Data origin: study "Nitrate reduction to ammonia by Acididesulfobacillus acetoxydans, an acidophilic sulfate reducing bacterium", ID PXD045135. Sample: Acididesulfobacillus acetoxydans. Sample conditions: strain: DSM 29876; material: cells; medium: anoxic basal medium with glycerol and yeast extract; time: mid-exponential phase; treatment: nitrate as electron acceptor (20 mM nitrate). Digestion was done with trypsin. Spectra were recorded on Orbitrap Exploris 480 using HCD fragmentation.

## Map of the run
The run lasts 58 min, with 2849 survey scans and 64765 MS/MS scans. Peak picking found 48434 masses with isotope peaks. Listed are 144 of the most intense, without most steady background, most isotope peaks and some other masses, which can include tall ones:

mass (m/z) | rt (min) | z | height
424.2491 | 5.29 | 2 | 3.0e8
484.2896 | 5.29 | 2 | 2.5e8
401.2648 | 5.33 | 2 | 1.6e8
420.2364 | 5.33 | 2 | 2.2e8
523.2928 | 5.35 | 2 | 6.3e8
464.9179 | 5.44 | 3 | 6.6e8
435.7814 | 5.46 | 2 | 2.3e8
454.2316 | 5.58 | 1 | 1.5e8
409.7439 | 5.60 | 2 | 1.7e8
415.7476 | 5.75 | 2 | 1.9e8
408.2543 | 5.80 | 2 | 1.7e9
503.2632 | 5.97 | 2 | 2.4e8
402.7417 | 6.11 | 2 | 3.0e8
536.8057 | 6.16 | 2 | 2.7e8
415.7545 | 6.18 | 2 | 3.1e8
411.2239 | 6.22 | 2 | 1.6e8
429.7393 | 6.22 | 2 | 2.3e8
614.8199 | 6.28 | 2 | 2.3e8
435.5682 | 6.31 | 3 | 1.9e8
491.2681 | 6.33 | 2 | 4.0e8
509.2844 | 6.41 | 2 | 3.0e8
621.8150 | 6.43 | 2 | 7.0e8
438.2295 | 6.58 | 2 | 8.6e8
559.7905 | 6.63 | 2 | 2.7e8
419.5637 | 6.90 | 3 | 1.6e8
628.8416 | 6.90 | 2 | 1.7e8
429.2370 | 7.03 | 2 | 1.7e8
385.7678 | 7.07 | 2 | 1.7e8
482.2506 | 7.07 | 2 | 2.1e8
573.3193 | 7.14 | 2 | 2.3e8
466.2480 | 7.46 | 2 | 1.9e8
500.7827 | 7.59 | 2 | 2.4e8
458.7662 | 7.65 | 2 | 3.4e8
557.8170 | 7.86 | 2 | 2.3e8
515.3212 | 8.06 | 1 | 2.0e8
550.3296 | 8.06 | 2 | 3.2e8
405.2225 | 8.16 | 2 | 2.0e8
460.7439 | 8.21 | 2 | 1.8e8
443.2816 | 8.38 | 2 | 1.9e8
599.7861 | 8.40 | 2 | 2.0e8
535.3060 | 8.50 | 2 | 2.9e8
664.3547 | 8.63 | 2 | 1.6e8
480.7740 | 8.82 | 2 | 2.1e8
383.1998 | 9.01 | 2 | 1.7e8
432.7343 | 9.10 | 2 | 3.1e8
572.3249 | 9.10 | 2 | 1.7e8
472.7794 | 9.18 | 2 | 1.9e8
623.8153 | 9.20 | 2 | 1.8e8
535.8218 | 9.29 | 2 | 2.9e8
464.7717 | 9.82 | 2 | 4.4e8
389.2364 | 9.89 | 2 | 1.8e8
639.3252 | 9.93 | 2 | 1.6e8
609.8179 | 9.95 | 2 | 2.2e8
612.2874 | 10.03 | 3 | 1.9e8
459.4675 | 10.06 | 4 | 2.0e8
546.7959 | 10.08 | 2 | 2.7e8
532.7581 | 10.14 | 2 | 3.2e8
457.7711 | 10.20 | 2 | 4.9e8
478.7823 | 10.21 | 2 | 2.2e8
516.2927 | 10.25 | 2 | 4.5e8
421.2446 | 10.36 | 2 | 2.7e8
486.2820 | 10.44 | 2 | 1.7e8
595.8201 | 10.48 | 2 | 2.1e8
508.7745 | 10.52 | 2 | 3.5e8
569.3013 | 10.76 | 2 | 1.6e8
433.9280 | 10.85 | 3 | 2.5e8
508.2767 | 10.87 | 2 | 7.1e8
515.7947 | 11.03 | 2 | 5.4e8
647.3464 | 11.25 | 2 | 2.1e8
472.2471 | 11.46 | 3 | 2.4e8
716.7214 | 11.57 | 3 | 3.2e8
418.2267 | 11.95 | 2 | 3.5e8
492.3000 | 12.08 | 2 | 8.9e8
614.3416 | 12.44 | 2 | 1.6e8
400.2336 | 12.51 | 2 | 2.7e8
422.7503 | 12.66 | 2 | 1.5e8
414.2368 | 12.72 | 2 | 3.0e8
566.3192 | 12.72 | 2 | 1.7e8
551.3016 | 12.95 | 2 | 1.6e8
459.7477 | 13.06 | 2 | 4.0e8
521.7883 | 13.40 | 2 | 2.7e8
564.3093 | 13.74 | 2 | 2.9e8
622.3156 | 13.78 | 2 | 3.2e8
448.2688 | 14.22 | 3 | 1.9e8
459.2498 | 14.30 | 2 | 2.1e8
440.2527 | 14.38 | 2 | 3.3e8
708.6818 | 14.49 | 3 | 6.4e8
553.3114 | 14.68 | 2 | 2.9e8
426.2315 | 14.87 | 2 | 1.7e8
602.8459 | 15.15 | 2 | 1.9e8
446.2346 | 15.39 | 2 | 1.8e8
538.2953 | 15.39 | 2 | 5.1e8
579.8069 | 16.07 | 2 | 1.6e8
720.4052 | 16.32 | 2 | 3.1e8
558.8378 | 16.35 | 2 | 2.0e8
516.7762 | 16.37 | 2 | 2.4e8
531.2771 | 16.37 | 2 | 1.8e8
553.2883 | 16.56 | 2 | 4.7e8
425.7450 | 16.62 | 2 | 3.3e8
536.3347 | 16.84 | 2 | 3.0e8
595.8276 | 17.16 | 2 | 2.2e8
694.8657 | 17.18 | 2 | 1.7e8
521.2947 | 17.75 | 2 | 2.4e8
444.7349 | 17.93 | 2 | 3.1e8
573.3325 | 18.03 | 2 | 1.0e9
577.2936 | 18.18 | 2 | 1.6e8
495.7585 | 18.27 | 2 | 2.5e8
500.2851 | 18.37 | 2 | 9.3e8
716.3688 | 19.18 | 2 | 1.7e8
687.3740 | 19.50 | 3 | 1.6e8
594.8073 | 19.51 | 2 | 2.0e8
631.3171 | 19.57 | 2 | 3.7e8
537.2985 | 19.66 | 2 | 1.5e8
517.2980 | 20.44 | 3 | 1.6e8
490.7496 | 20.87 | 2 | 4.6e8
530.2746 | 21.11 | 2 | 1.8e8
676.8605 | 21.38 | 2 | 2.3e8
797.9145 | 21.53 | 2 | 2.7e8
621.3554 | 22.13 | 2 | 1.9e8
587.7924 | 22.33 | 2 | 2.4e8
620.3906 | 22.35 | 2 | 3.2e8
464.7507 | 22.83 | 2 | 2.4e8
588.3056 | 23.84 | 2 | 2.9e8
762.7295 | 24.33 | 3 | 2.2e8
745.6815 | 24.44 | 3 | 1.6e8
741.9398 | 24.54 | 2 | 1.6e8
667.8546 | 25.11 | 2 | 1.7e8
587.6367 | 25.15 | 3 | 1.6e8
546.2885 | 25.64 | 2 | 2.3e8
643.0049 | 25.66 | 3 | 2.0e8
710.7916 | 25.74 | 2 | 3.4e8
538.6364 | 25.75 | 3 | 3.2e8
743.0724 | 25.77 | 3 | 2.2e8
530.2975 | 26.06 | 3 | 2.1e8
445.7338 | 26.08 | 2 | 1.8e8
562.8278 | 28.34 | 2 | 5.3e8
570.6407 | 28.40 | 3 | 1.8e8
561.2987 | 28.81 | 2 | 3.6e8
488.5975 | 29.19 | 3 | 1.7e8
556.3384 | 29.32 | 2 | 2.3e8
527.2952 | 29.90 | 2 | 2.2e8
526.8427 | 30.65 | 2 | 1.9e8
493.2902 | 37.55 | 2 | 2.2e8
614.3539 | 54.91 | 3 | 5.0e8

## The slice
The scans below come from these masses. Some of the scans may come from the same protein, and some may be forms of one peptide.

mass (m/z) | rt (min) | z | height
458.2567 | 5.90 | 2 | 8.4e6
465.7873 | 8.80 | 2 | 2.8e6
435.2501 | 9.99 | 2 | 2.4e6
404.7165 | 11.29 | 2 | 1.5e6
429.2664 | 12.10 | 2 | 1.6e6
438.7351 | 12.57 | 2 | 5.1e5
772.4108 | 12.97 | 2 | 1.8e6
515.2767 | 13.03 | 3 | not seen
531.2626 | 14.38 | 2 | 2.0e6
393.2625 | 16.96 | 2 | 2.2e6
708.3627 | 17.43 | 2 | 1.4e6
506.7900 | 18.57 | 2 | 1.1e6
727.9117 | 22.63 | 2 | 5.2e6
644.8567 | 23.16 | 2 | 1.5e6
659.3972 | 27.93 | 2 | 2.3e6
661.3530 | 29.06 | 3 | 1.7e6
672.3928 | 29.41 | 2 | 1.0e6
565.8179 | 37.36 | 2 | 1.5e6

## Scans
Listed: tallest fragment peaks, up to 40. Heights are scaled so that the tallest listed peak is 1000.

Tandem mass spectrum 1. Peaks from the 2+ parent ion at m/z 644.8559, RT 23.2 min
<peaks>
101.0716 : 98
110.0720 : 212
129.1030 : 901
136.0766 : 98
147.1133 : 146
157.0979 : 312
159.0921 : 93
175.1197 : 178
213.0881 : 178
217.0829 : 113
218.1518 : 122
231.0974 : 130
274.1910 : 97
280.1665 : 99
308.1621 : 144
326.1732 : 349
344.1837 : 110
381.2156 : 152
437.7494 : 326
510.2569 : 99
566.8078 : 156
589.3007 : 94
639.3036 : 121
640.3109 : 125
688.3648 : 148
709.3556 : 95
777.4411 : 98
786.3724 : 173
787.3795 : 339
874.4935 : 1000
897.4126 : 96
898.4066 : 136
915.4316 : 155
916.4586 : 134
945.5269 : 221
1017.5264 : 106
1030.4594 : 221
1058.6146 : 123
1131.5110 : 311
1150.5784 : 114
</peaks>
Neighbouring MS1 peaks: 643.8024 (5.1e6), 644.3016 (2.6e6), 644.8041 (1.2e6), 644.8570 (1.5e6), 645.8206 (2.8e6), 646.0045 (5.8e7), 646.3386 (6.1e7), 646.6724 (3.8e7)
Sequence: ETLAPSLTLSEK (90%)
From: Nuclease SbcCD subunit D (sbcD, A0A8S0WEC3)
Interpreted peaks: 129.1030 [y1-18], 147.1133 [y1], 213.0881 [b2-18], 231.0974 [b2], 326.1732 [b3-18], 344.1837 [b3], 437.7494 [y8^2+], 777.4411 [y7], 874.4935 [y8], 945.5269 [y9], 1058.6146 [y10]
Likely interfering peptide: GVTDQFEEYAK, charge 2, m/z 643.80; its peaks: 157.0979 [b2], 218.1518 [y2], 381.2156 [y3], 510.2569 [y4], 639.3036 [y5], 786.3724 [y6]

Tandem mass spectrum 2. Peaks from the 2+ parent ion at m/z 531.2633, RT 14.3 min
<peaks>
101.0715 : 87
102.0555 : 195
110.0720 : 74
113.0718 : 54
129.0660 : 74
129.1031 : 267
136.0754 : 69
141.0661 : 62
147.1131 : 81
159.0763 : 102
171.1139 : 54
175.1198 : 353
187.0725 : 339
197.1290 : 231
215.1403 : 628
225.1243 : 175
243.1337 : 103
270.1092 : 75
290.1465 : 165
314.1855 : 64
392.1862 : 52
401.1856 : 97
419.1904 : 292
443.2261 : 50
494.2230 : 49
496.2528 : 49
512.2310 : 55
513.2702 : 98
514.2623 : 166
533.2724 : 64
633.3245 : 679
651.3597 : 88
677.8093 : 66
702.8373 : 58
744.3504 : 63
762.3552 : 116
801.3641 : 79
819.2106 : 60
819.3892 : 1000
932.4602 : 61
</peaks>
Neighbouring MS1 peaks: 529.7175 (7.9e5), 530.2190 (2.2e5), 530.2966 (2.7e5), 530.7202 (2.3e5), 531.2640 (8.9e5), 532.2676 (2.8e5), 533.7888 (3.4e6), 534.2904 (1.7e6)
Sequence: ELGETLEDR (99%)
From: B-box zinc finger (DEACI_3351, A0A8S0WHG1)
Interpreted peaks: 102.0555 [a1], 159.0763 [int GE-28], 171.1139 [int LG], 175.1198 [y1], 187.0725 [int GE], 215.1403 [a2], 225.1243 [b2-18], 243.1337 [b2], 290.1465 [y2], 401.1856 [y3-18], 419.1904 [y3], 512.2310 [b5-18], 514.2623 [y4-18], 633.3245 [y5], 744.3504 [y6-18], 762.3552 [y6], 801.3641 [y7-18], 819.3892 [y7], 932.4602 [y8]

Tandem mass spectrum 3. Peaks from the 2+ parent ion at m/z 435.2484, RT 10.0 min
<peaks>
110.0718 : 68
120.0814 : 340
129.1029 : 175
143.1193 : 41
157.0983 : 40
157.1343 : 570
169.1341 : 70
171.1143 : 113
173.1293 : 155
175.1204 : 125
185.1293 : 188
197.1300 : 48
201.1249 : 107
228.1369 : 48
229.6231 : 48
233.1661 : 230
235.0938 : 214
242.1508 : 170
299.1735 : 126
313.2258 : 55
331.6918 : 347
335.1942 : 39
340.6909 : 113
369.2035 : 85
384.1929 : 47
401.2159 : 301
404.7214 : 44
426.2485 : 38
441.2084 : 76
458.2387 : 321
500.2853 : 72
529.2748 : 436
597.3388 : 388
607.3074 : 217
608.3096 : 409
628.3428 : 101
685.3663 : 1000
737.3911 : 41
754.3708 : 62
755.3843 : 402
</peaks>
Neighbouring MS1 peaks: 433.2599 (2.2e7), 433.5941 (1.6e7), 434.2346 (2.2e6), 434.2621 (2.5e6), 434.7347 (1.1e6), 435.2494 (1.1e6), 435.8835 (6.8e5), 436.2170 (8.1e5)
Sequence: ALGVAPGER (98%)
From: acetate--CoA ligase (DEACI_1405, A0A8S0XWJ5)
Interpreted peaks: 129.1029 [int GV-28], 143.1193 [int LG-28], 157.0983 [int GV], 157.1343 [a2], 171.1143 [int LG], 175.1204 [y1], 185.1293 [b2], 228.1369 [int GVA], 229.6231 [y4^2+], 242.1508 [b3], 441.2084 [y4-17], 458.2387 [y4], 529.2748 [y5], 628.3428 [y6], 685.3663 [y7]

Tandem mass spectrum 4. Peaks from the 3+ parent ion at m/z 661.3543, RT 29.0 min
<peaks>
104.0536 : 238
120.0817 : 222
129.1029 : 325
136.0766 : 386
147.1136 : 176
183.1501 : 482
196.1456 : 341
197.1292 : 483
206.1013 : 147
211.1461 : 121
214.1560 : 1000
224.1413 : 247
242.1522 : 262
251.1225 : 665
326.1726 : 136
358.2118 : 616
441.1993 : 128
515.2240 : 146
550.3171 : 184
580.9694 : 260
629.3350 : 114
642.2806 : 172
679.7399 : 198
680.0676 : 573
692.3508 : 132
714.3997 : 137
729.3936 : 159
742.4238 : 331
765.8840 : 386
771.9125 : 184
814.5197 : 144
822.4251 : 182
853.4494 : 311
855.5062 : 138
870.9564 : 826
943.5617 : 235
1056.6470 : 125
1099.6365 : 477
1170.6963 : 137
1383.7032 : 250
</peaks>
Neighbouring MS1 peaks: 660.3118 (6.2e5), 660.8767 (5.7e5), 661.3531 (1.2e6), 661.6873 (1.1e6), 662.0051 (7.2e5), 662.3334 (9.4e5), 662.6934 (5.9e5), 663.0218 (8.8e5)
Sequence: QLPIDDSNPFILRDPNK (99%)
From: NADH-quinone oxidoreductase subunit G 2 (DEACI_0614, A0A8S0VWC8)
Interpreted peaks: 120.0817 [immonium F], 129.1029 [y1-18], 147.1136 [y1], 183.1501 [int LP-28], 211.1461 [int LP], 214.1560 [a2], 224.1413 [b2-18], 242.1522 [b2], 326.1726 [int PID], 358.2118 [y3], 441.1993 [int PIDD], 550.3171 [y9^2+], 580.9694 [y15^3+], 629.3350 [y5], 742.4238 [y6], 765.8840 [y13^2+], 822.4251 [y14^2+], 855.5062 [y7], 870.9564 [y15^2+], 1099.6365 [y9]

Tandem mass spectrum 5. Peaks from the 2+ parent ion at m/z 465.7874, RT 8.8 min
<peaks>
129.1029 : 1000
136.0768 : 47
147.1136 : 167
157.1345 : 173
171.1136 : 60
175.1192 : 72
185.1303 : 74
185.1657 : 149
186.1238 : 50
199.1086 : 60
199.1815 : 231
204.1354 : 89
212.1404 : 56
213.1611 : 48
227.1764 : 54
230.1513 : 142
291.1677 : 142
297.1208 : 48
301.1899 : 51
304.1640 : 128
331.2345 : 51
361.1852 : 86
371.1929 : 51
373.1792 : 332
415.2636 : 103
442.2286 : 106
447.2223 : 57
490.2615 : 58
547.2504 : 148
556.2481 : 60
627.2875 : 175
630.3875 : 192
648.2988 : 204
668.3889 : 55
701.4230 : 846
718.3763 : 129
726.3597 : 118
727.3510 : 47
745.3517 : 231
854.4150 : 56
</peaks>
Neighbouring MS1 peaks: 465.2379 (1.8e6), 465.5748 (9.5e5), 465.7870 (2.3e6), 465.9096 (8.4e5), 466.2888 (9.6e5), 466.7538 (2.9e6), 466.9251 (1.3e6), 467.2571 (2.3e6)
Sequence: TKAGIEALK (99%)
From: Small GTP-binding protein (DEACI_0837, A0A8S0Y209)
Interpreted peaks: 129.1029 [y1-18], 147.1136 [y1], 212.1404 [b2-18], 230.1513 [b2], 301.1899 [b3], 331.2345 [y3], 371.1929 [int AGIE], 415.2636 [y8^2+], 630.3875 [y6], 701.4230 [y7]
Likely interfering peptide: ALPTADGER, charge 2, m/z 465.24; its peaks: 175.1192 [y1], 185.1303 [b2], 304.1640 [y2], 361.1852 [y3], 547.2504 [y5], 648.2988 [y6], 745.3517 [y7]

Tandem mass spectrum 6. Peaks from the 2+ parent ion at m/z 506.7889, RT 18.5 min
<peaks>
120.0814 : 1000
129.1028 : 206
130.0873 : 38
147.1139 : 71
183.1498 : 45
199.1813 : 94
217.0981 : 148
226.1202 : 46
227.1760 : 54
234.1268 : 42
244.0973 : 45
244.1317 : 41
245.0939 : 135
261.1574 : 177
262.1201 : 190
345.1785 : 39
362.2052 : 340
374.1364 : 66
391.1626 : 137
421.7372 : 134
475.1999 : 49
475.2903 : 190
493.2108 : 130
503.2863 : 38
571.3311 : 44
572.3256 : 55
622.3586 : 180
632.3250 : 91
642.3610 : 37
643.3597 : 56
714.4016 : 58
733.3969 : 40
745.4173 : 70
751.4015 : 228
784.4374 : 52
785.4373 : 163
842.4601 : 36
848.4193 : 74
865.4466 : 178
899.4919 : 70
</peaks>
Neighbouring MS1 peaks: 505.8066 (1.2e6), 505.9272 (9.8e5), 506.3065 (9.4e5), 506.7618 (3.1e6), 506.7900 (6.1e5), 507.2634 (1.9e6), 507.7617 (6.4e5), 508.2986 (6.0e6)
Sequence: IGPIEIENK (99%)
From: acetate--CoA ligase (DEACI_1405, A0A8S0XWJ5)
Interpreted peaks: 129.1028 [y1-18], 130.0873 [y1-17], 147.1139 [y1], 244.1317 [y2-17], 261.1574 [y2], 421.7372 [y7^2+], 503.2863 [y4], 632.3250 [y5], 745.4173 [y6], 842.4601 [y7], 899.4919 [y8]
Likely interfering peptide: FNEFITNK, charge 2, m/z 506.76; its peaks: 262.1201 [b2], 362.2052 [y3], 391.1626 [b3], 475.2903 [y4], 622.3586 [y5], 751.4015 [y6], 865.4466 [y7]

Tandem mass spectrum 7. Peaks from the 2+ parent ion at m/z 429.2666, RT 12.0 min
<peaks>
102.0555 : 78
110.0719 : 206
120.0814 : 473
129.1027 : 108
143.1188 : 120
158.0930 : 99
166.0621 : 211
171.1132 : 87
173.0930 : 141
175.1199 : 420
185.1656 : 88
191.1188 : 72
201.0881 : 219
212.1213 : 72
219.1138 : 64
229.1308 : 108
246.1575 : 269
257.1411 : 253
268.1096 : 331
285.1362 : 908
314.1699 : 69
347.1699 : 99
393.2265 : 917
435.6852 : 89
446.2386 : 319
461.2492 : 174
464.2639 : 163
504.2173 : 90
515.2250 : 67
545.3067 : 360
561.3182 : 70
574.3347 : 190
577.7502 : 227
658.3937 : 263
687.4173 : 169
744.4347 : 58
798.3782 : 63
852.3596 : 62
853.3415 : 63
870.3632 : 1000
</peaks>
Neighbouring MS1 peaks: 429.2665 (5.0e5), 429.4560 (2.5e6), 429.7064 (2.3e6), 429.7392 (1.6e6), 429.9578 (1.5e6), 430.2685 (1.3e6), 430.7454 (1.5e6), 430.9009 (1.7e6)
Sequence: IGTAIGVAR (70%) or AVILTGAGR (10%)
From: Cell wall-binding protein (DEACI_0395, A0A8S0W1R5), if the peptide is right
Interpreted peaks, taking the likeliest candidate: 143.1188 [a2], 158.0930 [y1-17], 171.1132 [b2], 175.1199 [y1], 229.1308 [y2-17], 246.1575 [y2], 687.4173 [y7], 744.4347 [y8]
Likely interfering peptide: AEIVVGDR, charge 2, m/z 429.74; its peaks: 201.0881 [b2], 314.1699 [b3], 347.1699 [y3], 446.2386 [y4], 545.3067 [y5], 658.3937 [y6]

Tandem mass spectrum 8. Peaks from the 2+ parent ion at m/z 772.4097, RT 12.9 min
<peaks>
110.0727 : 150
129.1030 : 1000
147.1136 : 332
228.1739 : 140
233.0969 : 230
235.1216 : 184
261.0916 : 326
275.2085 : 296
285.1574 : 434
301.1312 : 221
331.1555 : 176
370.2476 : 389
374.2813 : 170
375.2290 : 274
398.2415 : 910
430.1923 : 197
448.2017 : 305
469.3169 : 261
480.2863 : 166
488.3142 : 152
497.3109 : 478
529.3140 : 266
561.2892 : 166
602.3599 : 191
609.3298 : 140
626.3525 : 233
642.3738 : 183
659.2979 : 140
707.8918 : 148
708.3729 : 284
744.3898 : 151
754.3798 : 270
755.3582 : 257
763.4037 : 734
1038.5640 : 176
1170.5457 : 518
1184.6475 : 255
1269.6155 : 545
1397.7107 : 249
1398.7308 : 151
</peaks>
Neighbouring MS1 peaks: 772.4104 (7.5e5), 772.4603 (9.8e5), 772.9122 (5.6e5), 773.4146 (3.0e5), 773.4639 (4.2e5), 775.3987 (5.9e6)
Sequence: EMVGQGRPWEVKK (99%)
From: NADH-quinone oxidoreductase subunit G 2 (DEACI_0614, A0A8S0VWC8)
Interpreted peaks: 129.1030 [y1-18], 147.1136 [y1], 233.0969 [a2], 261.0916 [b2], 275.2085 [y2], 285.1574 [int VGQ], 374.2813 [y3], 642.3738 [y11^2+], 707.8918 [y12^2+], 763.4037 [precursor-18^2+], 1170.5457 [b10], 1184.6475 [y10], 1269.6155 [b11], 1397.7107 [b12]

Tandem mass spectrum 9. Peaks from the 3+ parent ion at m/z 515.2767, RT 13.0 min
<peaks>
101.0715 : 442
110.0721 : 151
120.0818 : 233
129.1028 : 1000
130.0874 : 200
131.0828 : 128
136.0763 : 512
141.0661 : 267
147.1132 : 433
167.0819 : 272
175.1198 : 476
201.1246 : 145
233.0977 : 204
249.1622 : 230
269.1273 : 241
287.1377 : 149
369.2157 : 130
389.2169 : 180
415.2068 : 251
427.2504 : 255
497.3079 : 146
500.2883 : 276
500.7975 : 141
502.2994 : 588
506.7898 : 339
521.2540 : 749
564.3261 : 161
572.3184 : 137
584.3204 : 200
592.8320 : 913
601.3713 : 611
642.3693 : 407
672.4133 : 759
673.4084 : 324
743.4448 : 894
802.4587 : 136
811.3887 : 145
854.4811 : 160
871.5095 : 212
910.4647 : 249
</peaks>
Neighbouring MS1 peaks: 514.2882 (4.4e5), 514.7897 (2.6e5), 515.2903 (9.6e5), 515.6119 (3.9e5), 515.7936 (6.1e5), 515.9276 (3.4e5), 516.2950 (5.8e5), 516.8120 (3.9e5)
Sequence: EMVGQGRPWEVKK (99%)
From: NADH-quinone oxidoreductase subunit G 2 (DEACI_0614, A0A8S0VWC8)
Interpreted peaks: 101.0715 [immonium Q], 129.1028 [y1-18], 130.0874 [y1-17], 147.1132 [y1], 233.0977 [a2], 500.2883 [y8^2+], 521.2540 [b9^2+], 564.3261 [y9^2+], 584.3204 [y10-17^2+], 592.8320 [y10^2+], 642.3693 [y11^2+]
Likely interfering peptide: GTQAAVLVDR, charge 2, m/z 515.29; its peaks: 175.1198 [y1], 287.1377 [b3], 389.2169 [y3], 502.2994 [y4], 601.3713 [y5], 743.4448 [y7], 871.5095 [y8]

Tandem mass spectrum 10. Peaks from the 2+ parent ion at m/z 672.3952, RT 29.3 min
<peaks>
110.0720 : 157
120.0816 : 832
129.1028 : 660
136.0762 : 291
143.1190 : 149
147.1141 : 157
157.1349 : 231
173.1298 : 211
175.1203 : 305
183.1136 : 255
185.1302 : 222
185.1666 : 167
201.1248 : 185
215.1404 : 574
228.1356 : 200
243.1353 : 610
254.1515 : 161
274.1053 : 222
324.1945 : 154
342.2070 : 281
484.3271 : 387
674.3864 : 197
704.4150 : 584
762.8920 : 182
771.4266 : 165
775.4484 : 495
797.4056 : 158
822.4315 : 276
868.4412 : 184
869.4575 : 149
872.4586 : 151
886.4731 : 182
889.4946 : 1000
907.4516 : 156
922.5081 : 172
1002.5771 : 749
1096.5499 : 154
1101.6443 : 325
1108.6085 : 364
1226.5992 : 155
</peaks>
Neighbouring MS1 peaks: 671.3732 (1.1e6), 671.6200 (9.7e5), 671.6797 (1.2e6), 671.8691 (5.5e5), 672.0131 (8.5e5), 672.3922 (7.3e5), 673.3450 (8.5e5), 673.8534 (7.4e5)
Sequence: EIVLNAGYPLVR (99%)
From: Nuclease SbcCD subunit D (sbcD, A0A8S0WEC3)
Interpreted peaks: 136.0762 [immonium Y], 175.1203 [y1], 215.1404 [a2], 228.1356 [int LN], 243.1353 [b2], 324.1945 [b3-18], 342.2070 [b3], 484.3271 [y4], 704.4150 [y6], 775.4484 [y7], 872.4586 [y8-17], 889.4946 [y8], 1002.5771 [y9], 1101.6443 [y10]

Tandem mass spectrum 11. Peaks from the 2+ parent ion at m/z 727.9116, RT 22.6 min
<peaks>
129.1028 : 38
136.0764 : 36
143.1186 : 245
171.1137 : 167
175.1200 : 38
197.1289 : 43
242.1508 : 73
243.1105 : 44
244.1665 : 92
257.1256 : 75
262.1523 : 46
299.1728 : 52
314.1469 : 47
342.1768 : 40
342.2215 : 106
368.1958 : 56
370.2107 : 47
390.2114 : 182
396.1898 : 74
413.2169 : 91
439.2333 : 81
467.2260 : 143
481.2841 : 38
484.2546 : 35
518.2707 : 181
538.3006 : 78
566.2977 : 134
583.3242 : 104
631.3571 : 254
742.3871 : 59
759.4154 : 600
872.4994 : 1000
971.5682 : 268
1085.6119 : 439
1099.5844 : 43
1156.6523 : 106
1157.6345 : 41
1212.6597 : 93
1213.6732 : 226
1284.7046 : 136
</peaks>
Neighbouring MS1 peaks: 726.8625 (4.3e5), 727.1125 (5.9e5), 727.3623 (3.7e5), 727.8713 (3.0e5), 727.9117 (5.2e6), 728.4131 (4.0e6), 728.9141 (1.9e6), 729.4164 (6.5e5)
Sequence: GIAGANVIQLQGASR (99%)
From: Cell wall-binding protein (DEACI_0395, A0A8S0W1R5)
Interpreted peaks: 143.1186 [a2], 171.1137 [b2], 175.1200 [y1], 242.1508 [b3], 243.1105 [int GAN], 257.1256 [int QGA], 262.1523 [y2], 299.1728 [b4], 314.1469 [int AGAN], 342.1768 [int GANV], 370.2107 [b5], 390.2114 [y4], 467.2260 [b6-17], 484.2546 [b6], 518.2707 [y5], 566.2977 [b7-17], 583.3242 [b7], 631.3571 [y6], 742.3871 [y7-17], 759.4154 [y7], 872.4994 [y8], 971.5682 [y9], 1085.6119 [y10], 1156.6523 [y11], 1213.6732 [y12], 1284.7046 [y13]

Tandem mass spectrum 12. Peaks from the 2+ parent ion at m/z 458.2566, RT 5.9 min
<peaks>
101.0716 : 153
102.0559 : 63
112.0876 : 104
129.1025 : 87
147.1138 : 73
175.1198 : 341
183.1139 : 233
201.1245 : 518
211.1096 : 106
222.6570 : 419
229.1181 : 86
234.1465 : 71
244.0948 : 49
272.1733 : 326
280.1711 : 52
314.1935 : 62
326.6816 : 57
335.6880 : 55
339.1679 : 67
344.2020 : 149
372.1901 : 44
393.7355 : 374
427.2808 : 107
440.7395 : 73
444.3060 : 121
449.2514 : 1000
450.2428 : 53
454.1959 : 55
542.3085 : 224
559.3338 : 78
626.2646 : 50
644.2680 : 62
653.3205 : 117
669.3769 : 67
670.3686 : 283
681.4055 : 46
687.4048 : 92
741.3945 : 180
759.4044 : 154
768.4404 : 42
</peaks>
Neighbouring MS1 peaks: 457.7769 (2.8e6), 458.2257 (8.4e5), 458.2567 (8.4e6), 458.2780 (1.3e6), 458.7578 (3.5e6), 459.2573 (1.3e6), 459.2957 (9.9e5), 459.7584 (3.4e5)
Sequence: EVQDLRR (85%)
From: Nuclease SbcCD subunit D (sbcD, A0A8S0WEC3)
Interpreted peaks: 101.0716 [immonium Q], 102.0559 [a1], 112.0876 [immonium R-17], 175.1198 [y1], 201.1245 [a2], 211.1096 [b2-18], 229.1181 [b2], 244.0948 [int QD], 280.1711 [y4^2+], 314.1935 [y2-17], 335.6880 [y5-17^2+], 339.1679 [b3-18], 344.2020 [y5^2+], 393.7355 [y6^2+], 427.2808 [y3-17], 444.3060 [y3], 449.2514 [precursor-18^2+], 454.1959 [b4-18], 542.3085 [y4-17], 559.3338 [y4], 669.3769 [y5-18], 670.3686 [y5-17], 741.3945 [b6]

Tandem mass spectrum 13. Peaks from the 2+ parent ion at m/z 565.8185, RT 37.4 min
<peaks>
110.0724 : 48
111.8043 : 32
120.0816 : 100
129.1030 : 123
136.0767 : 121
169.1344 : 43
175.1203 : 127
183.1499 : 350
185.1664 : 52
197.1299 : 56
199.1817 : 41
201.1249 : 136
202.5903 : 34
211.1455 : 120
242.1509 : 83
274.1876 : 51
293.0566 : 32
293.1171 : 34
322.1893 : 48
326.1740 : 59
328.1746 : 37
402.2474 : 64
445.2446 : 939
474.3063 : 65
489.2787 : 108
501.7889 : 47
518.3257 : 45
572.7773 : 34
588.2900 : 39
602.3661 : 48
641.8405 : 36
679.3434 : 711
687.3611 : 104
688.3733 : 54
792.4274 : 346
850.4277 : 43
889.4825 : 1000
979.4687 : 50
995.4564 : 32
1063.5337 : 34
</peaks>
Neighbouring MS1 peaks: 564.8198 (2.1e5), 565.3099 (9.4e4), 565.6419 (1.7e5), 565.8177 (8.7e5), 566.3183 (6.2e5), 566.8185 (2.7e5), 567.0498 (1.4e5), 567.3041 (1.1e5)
Sequence: AGLPIDELFR (99%)
From: Nuclease SbcCD subunit D (sbcD, A0A8S0WEC3)
Interpreted peaks: 120.0816 [immonium F], 175.1203 [y1], 183.1499 [int LP-28], 211.1455 [int LP], 242.1509 [b3], 322.1893 [y2], 326.1740 [int PID], 445.2446 [y7^2+], 501.7889 [y8^2+], 679.3434 [y5], 792.4274 [y6], 889.4825 [y7]
Likely interfering peptide: RGNPYVYELLSGLGR, charge 3, m/z 565.31; its peaks: 328.1746 [b3], 402.2474 [y4], 489.2787 [y5], 588.2900 [b5], 602.3661 [y6], 687.3611 [b6], 850.4277 [b7], 979.4687 [b8]

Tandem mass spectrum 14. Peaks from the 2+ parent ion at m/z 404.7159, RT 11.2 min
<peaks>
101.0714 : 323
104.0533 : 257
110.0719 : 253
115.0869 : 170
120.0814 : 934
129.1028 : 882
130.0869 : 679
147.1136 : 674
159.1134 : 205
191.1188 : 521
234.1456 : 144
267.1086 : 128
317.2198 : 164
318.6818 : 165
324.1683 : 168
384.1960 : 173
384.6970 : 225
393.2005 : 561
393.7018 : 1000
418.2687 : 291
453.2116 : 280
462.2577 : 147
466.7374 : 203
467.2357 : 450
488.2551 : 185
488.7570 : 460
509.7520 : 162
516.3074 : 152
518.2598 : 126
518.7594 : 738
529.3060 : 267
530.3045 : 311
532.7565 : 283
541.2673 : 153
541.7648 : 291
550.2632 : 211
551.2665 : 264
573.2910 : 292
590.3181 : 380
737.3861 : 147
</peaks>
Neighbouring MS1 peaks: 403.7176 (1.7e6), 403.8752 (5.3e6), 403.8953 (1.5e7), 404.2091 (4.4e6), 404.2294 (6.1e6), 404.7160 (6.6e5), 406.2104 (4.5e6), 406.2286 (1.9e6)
Sequence: AFQDLSK (99%)
From: Cell wall-binding protein (DEACI_0395, A0A8S0W1R5)
Interpreted peaks: 101.0714 [immonium Q], 120.0814 [immonium F], 129.1028 [y1-18], 130.0869 [y1-17], 147.1136 [y1], 191.1188 [a2], 234.1456 [y2], 462.2577 [y4], 573.2910 [y5-17], 590.3181 [y5], 737.3861 [y6]
Likely interfering peptide: SVHEPLQTGLK, charge 3, m/z 403.56; its peaks: 317.2198 [y3], 324.1683 [b3], 418.2687 [y4], 453.2116 [b4], 550.2632 [b5]

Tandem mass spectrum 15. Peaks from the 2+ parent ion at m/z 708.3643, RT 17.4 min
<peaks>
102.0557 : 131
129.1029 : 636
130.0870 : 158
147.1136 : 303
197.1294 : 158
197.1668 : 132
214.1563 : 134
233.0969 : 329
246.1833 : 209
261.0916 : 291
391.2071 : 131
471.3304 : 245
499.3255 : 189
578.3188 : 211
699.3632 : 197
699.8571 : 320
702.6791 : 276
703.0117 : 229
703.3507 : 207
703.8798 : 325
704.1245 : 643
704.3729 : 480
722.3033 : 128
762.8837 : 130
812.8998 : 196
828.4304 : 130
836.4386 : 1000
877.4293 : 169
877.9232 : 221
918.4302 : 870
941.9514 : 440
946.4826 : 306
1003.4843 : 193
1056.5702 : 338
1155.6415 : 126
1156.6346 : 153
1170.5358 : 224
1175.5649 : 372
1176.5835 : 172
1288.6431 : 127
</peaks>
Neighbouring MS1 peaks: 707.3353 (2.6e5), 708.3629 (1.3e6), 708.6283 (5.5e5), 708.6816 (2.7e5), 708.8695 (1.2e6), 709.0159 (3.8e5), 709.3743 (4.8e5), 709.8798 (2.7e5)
Relative to scan 8, this peptide measures about 128.09 Da lighter. The peaks in common include scan 8's b2, b10 and y1. Shifted by that mass, divided by the ion's charge: that scan's y3 to 246.1833 (y2 here), y10 to 1056.5702 (y9 here), y11^2+ to 578.3188 (y10^2+ here).
Sequence: EMVGQGRPWEVK (90%)
From: NADH-quinone oxidoreductase subunit G 2 (DEACI_0614, A0A8S0VWC8)
Interpreted peaks: 102.0557 [a1], 129.1029 [y1-18], 130.0870 [y1-17], 147.1136 [y1], 233.0969 [a2], 246.1833 [y2], 261.0916 [b2], 578.3188 [y10^2+], 699.3632 [precursor-18^2+], 699.8571 [precursor-17^2+], 1056.5702 [y9], 1155.6415 [y10], 1156.6346 [y10 isotope], 1170.5358 [b10]
Likely interfering peptide: KISGIPVADEEMK, charge 2, m/z 708.88; its peaks: 499.3255 [b5], 722.3033 [y6], 918.4302 [y8], 1175.5649 [y11]

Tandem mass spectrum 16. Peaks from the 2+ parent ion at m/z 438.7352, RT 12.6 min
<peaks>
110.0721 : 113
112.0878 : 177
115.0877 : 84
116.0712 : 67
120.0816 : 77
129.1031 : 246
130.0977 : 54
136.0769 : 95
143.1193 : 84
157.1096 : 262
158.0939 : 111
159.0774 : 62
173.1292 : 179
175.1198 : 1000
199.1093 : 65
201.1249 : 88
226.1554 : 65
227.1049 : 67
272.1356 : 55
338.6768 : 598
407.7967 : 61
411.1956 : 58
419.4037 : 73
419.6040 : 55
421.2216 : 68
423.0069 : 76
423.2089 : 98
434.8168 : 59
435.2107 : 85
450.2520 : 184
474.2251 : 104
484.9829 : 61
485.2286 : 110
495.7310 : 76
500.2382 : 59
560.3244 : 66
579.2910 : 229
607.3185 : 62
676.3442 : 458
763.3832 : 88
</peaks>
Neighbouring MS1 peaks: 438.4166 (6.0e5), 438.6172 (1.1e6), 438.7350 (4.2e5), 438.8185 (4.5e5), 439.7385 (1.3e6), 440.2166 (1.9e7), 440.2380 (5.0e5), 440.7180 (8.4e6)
Sequence: LSPEFQR (98%)
From: B-box zinc finger (DEACI_3351, A0A8S0WHG1)
Interpreted peaks: 112.0878 [immonium R-17], 120.0816 [immonium F], 157.1096 [y1-18], 158.0939 [y1-17], 173.1292 [a2], 175.1198 [y1], 199.1093 [int PE-28], 201.1249 [b2], 227.1049 [int PE], 338.6768 [y5^2+], 450.2520 [y3], 579.2910 [y4], 676.3442 [y5], 763.3832 [y6]

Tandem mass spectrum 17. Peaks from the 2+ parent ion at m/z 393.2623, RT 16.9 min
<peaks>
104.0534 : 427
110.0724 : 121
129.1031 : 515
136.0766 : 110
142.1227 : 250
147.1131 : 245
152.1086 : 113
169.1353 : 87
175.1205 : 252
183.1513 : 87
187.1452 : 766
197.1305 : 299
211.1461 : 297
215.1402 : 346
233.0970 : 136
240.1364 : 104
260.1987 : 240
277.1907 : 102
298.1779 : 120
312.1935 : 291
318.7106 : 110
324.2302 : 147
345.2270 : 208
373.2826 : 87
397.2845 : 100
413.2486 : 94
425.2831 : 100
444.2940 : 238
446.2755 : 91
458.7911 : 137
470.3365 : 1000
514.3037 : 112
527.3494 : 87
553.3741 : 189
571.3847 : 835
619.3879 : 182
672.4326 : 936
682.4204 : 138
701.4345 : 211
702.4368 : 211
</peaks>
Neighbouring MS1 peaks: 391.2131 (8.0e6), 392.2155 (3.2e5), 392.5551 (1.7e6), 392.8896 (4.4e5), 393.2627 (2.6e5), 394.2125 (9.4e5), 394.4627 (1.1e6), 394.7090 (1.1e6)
Sequence: LTTPLIK (99%)
From: NADH-quinone oxidoreductase subunit G 2 (DEACI_0614, A0A8S0VWC8)
Interpreted peaks: 129.1031 [y1-18], 147.1131 [y1], 183.1513 [int PL-28], 187.1452 [a2], 197.1305 [b2-18], 211.1461 [int PL], 215.1402 [b2], 260.1987 [y2], 277.1907 [y5-18^2+], 298.1779 [b3-18], 312.1935 [int TPL], 324.2302 [int PLI], 373.2826 [y3], 470.3365 [y4], 553.3741 [y5-18], 571.3847 [y5], 672.4326 [y6]

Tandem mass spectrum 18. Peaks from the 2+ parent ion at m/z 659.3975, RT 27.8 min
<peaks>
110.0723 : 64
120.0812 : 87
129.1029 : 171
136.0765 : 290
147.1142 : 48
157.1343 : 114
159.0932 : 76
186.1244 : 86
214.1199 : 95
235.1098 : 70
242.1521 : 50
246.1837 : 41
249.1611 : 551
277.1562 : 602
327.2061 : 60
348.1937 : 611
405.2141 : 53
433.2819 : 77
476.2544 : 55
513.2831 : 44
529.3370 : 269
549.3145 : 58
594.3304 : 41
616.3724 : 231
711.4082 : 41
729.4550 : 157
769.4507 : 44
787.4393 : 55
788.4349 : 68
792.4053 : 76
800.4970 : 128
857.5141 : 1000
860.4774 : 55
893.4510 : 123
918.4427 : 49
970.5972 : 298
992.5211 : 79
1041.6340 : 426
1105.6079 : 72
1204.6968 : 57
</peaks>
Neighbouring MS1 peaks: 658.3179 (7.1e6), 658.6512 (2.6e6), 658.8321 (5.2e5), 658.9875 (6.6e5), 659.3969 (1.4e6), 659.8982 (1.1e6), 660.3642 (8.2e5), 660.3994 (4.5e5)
Sequence: IYAIGALSPSVVK (99%)
From: Cell wall-binding protein (DEACI_0395, A0A8S0W1R5)
Interpreted peaks: 129.1029 [y1-18], 136.0765 [immonium Y], 147.1142 [y1], 235.1098 [int YA], 242.1521 [int AIG], 246.1837 [y2], 249.1611 [a2], 277.1562 [b2], 348.1937 [b3], 405.2141 [int YAIG], 529.3370 [y5], 616.3724 [y6], 729.4550 [y7], 800.4970 [y8], 857.5141 [y9], 970.5972 [y10], 1041.6340 [y11], 1204.6968 [y12]

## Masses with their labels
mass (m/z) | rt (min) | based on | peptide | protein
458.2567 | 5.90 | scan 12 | EVQDLRR | sbcD
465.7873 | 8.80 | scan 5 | TKAGIEALK | Small GTP-binding protein (A0A8S0Y209)
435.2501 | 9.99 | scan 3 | ALGVAPGER | acetate--CoA ligase (A0A8S0XWJ5)
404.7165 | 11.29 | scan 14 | AFQDLSK | Cell wall-binding protein (A0A8S0W1R5)
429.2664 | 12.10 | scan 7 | IGTAIGVAR (uncertain) | Cell wall-binding protein (A0A8S0W1R5), if the peptide is right
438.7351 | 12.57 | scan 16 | LSPEFQR | B-box zinc finger (A0A8S0WHG1)
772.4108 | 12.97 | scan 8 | EMVGQGRPWEVKK | NADH-quinone oxidoreductase subunit G 2 (A0A8S0VWC8)
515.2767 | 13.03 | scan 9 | EMVGQGRPWEVKK | NADH-quinone oxidoreductase subunit G 2 (A0A8S0VWC8)
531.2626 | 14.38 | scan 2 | ELGETLEDR | B-box zinc finger (A0A8S0WHG1)
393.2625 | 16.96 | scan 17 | LTTPLIK | NADH-quinone oxidoreductase subunit G 2 (A0A8S0VWC8)
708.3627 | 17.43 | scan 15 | EMVGQGRPWEVK | NADH-quinone oxidoreductase subunit G 2 (A0A8S0VWC8)
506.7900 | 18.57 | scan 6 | IGPIEIENK | acetate--CoA ligase (A0A8S0XWJ5)
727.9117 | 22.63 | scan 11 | GIAGANVIQLQGASR | Cell wall-binding protein (A0A8S0W1R5)
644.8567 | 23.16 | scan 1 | ETLAPSLTLSEK | sbcD
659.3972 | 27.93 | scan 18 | IYAIGALSPSVVK | Cell wall-binding protein (A0A8S0W1R5)
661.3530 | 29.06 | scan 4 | QLPIDDSNPFILRDPNK | NADH-quinone oxidoreductase subunit G 2 (A0A8S0VWC8)
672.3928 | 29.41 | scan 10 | EIVLNAGYPLVR | sbcD
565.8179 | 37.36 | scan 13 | AGLPIDELFR | sbcD

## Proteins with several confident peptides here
- Scans 1, 10, 12 and 13: 4 peptides of Nuclease SbcCD subunit D (sbcD, A0A8S0WEC3). These scans cover residues 114-125, 292-303, 341-347 and 371-380 of its 420 residues.
- Scans 2 and 16: 2 peptides of B-box zinc finger (DEACI_3351, A0A8S0WHG1). These scans cover residues 128-136 and 180-186 of its 232 residues.
- Scans 3 and 6: 2 peptides of acetate--CoA ligase (DEACI_1405, A0A8S0XWJ5). These scans cover residues 90-98 and 465-473 of its 570 residues.
- Scans 4, 8, 9, 15 and 17: 4 peptides of NADH-quinone oxidoreductase subunit G 2 (DEACI_0614, A0A8S0VWC8). These scans cover residues 132-148, 211-223 and 279-285 of its 353 residues.
- Scans 11, 14 and 18: 3 peptides of Cell wall-binding protein (DEACI_0395, A0A8S0W1R5). These scans cover residues 128-140, 144-158 and 578-584 of its 710 residues. Scan 7 may belong here too.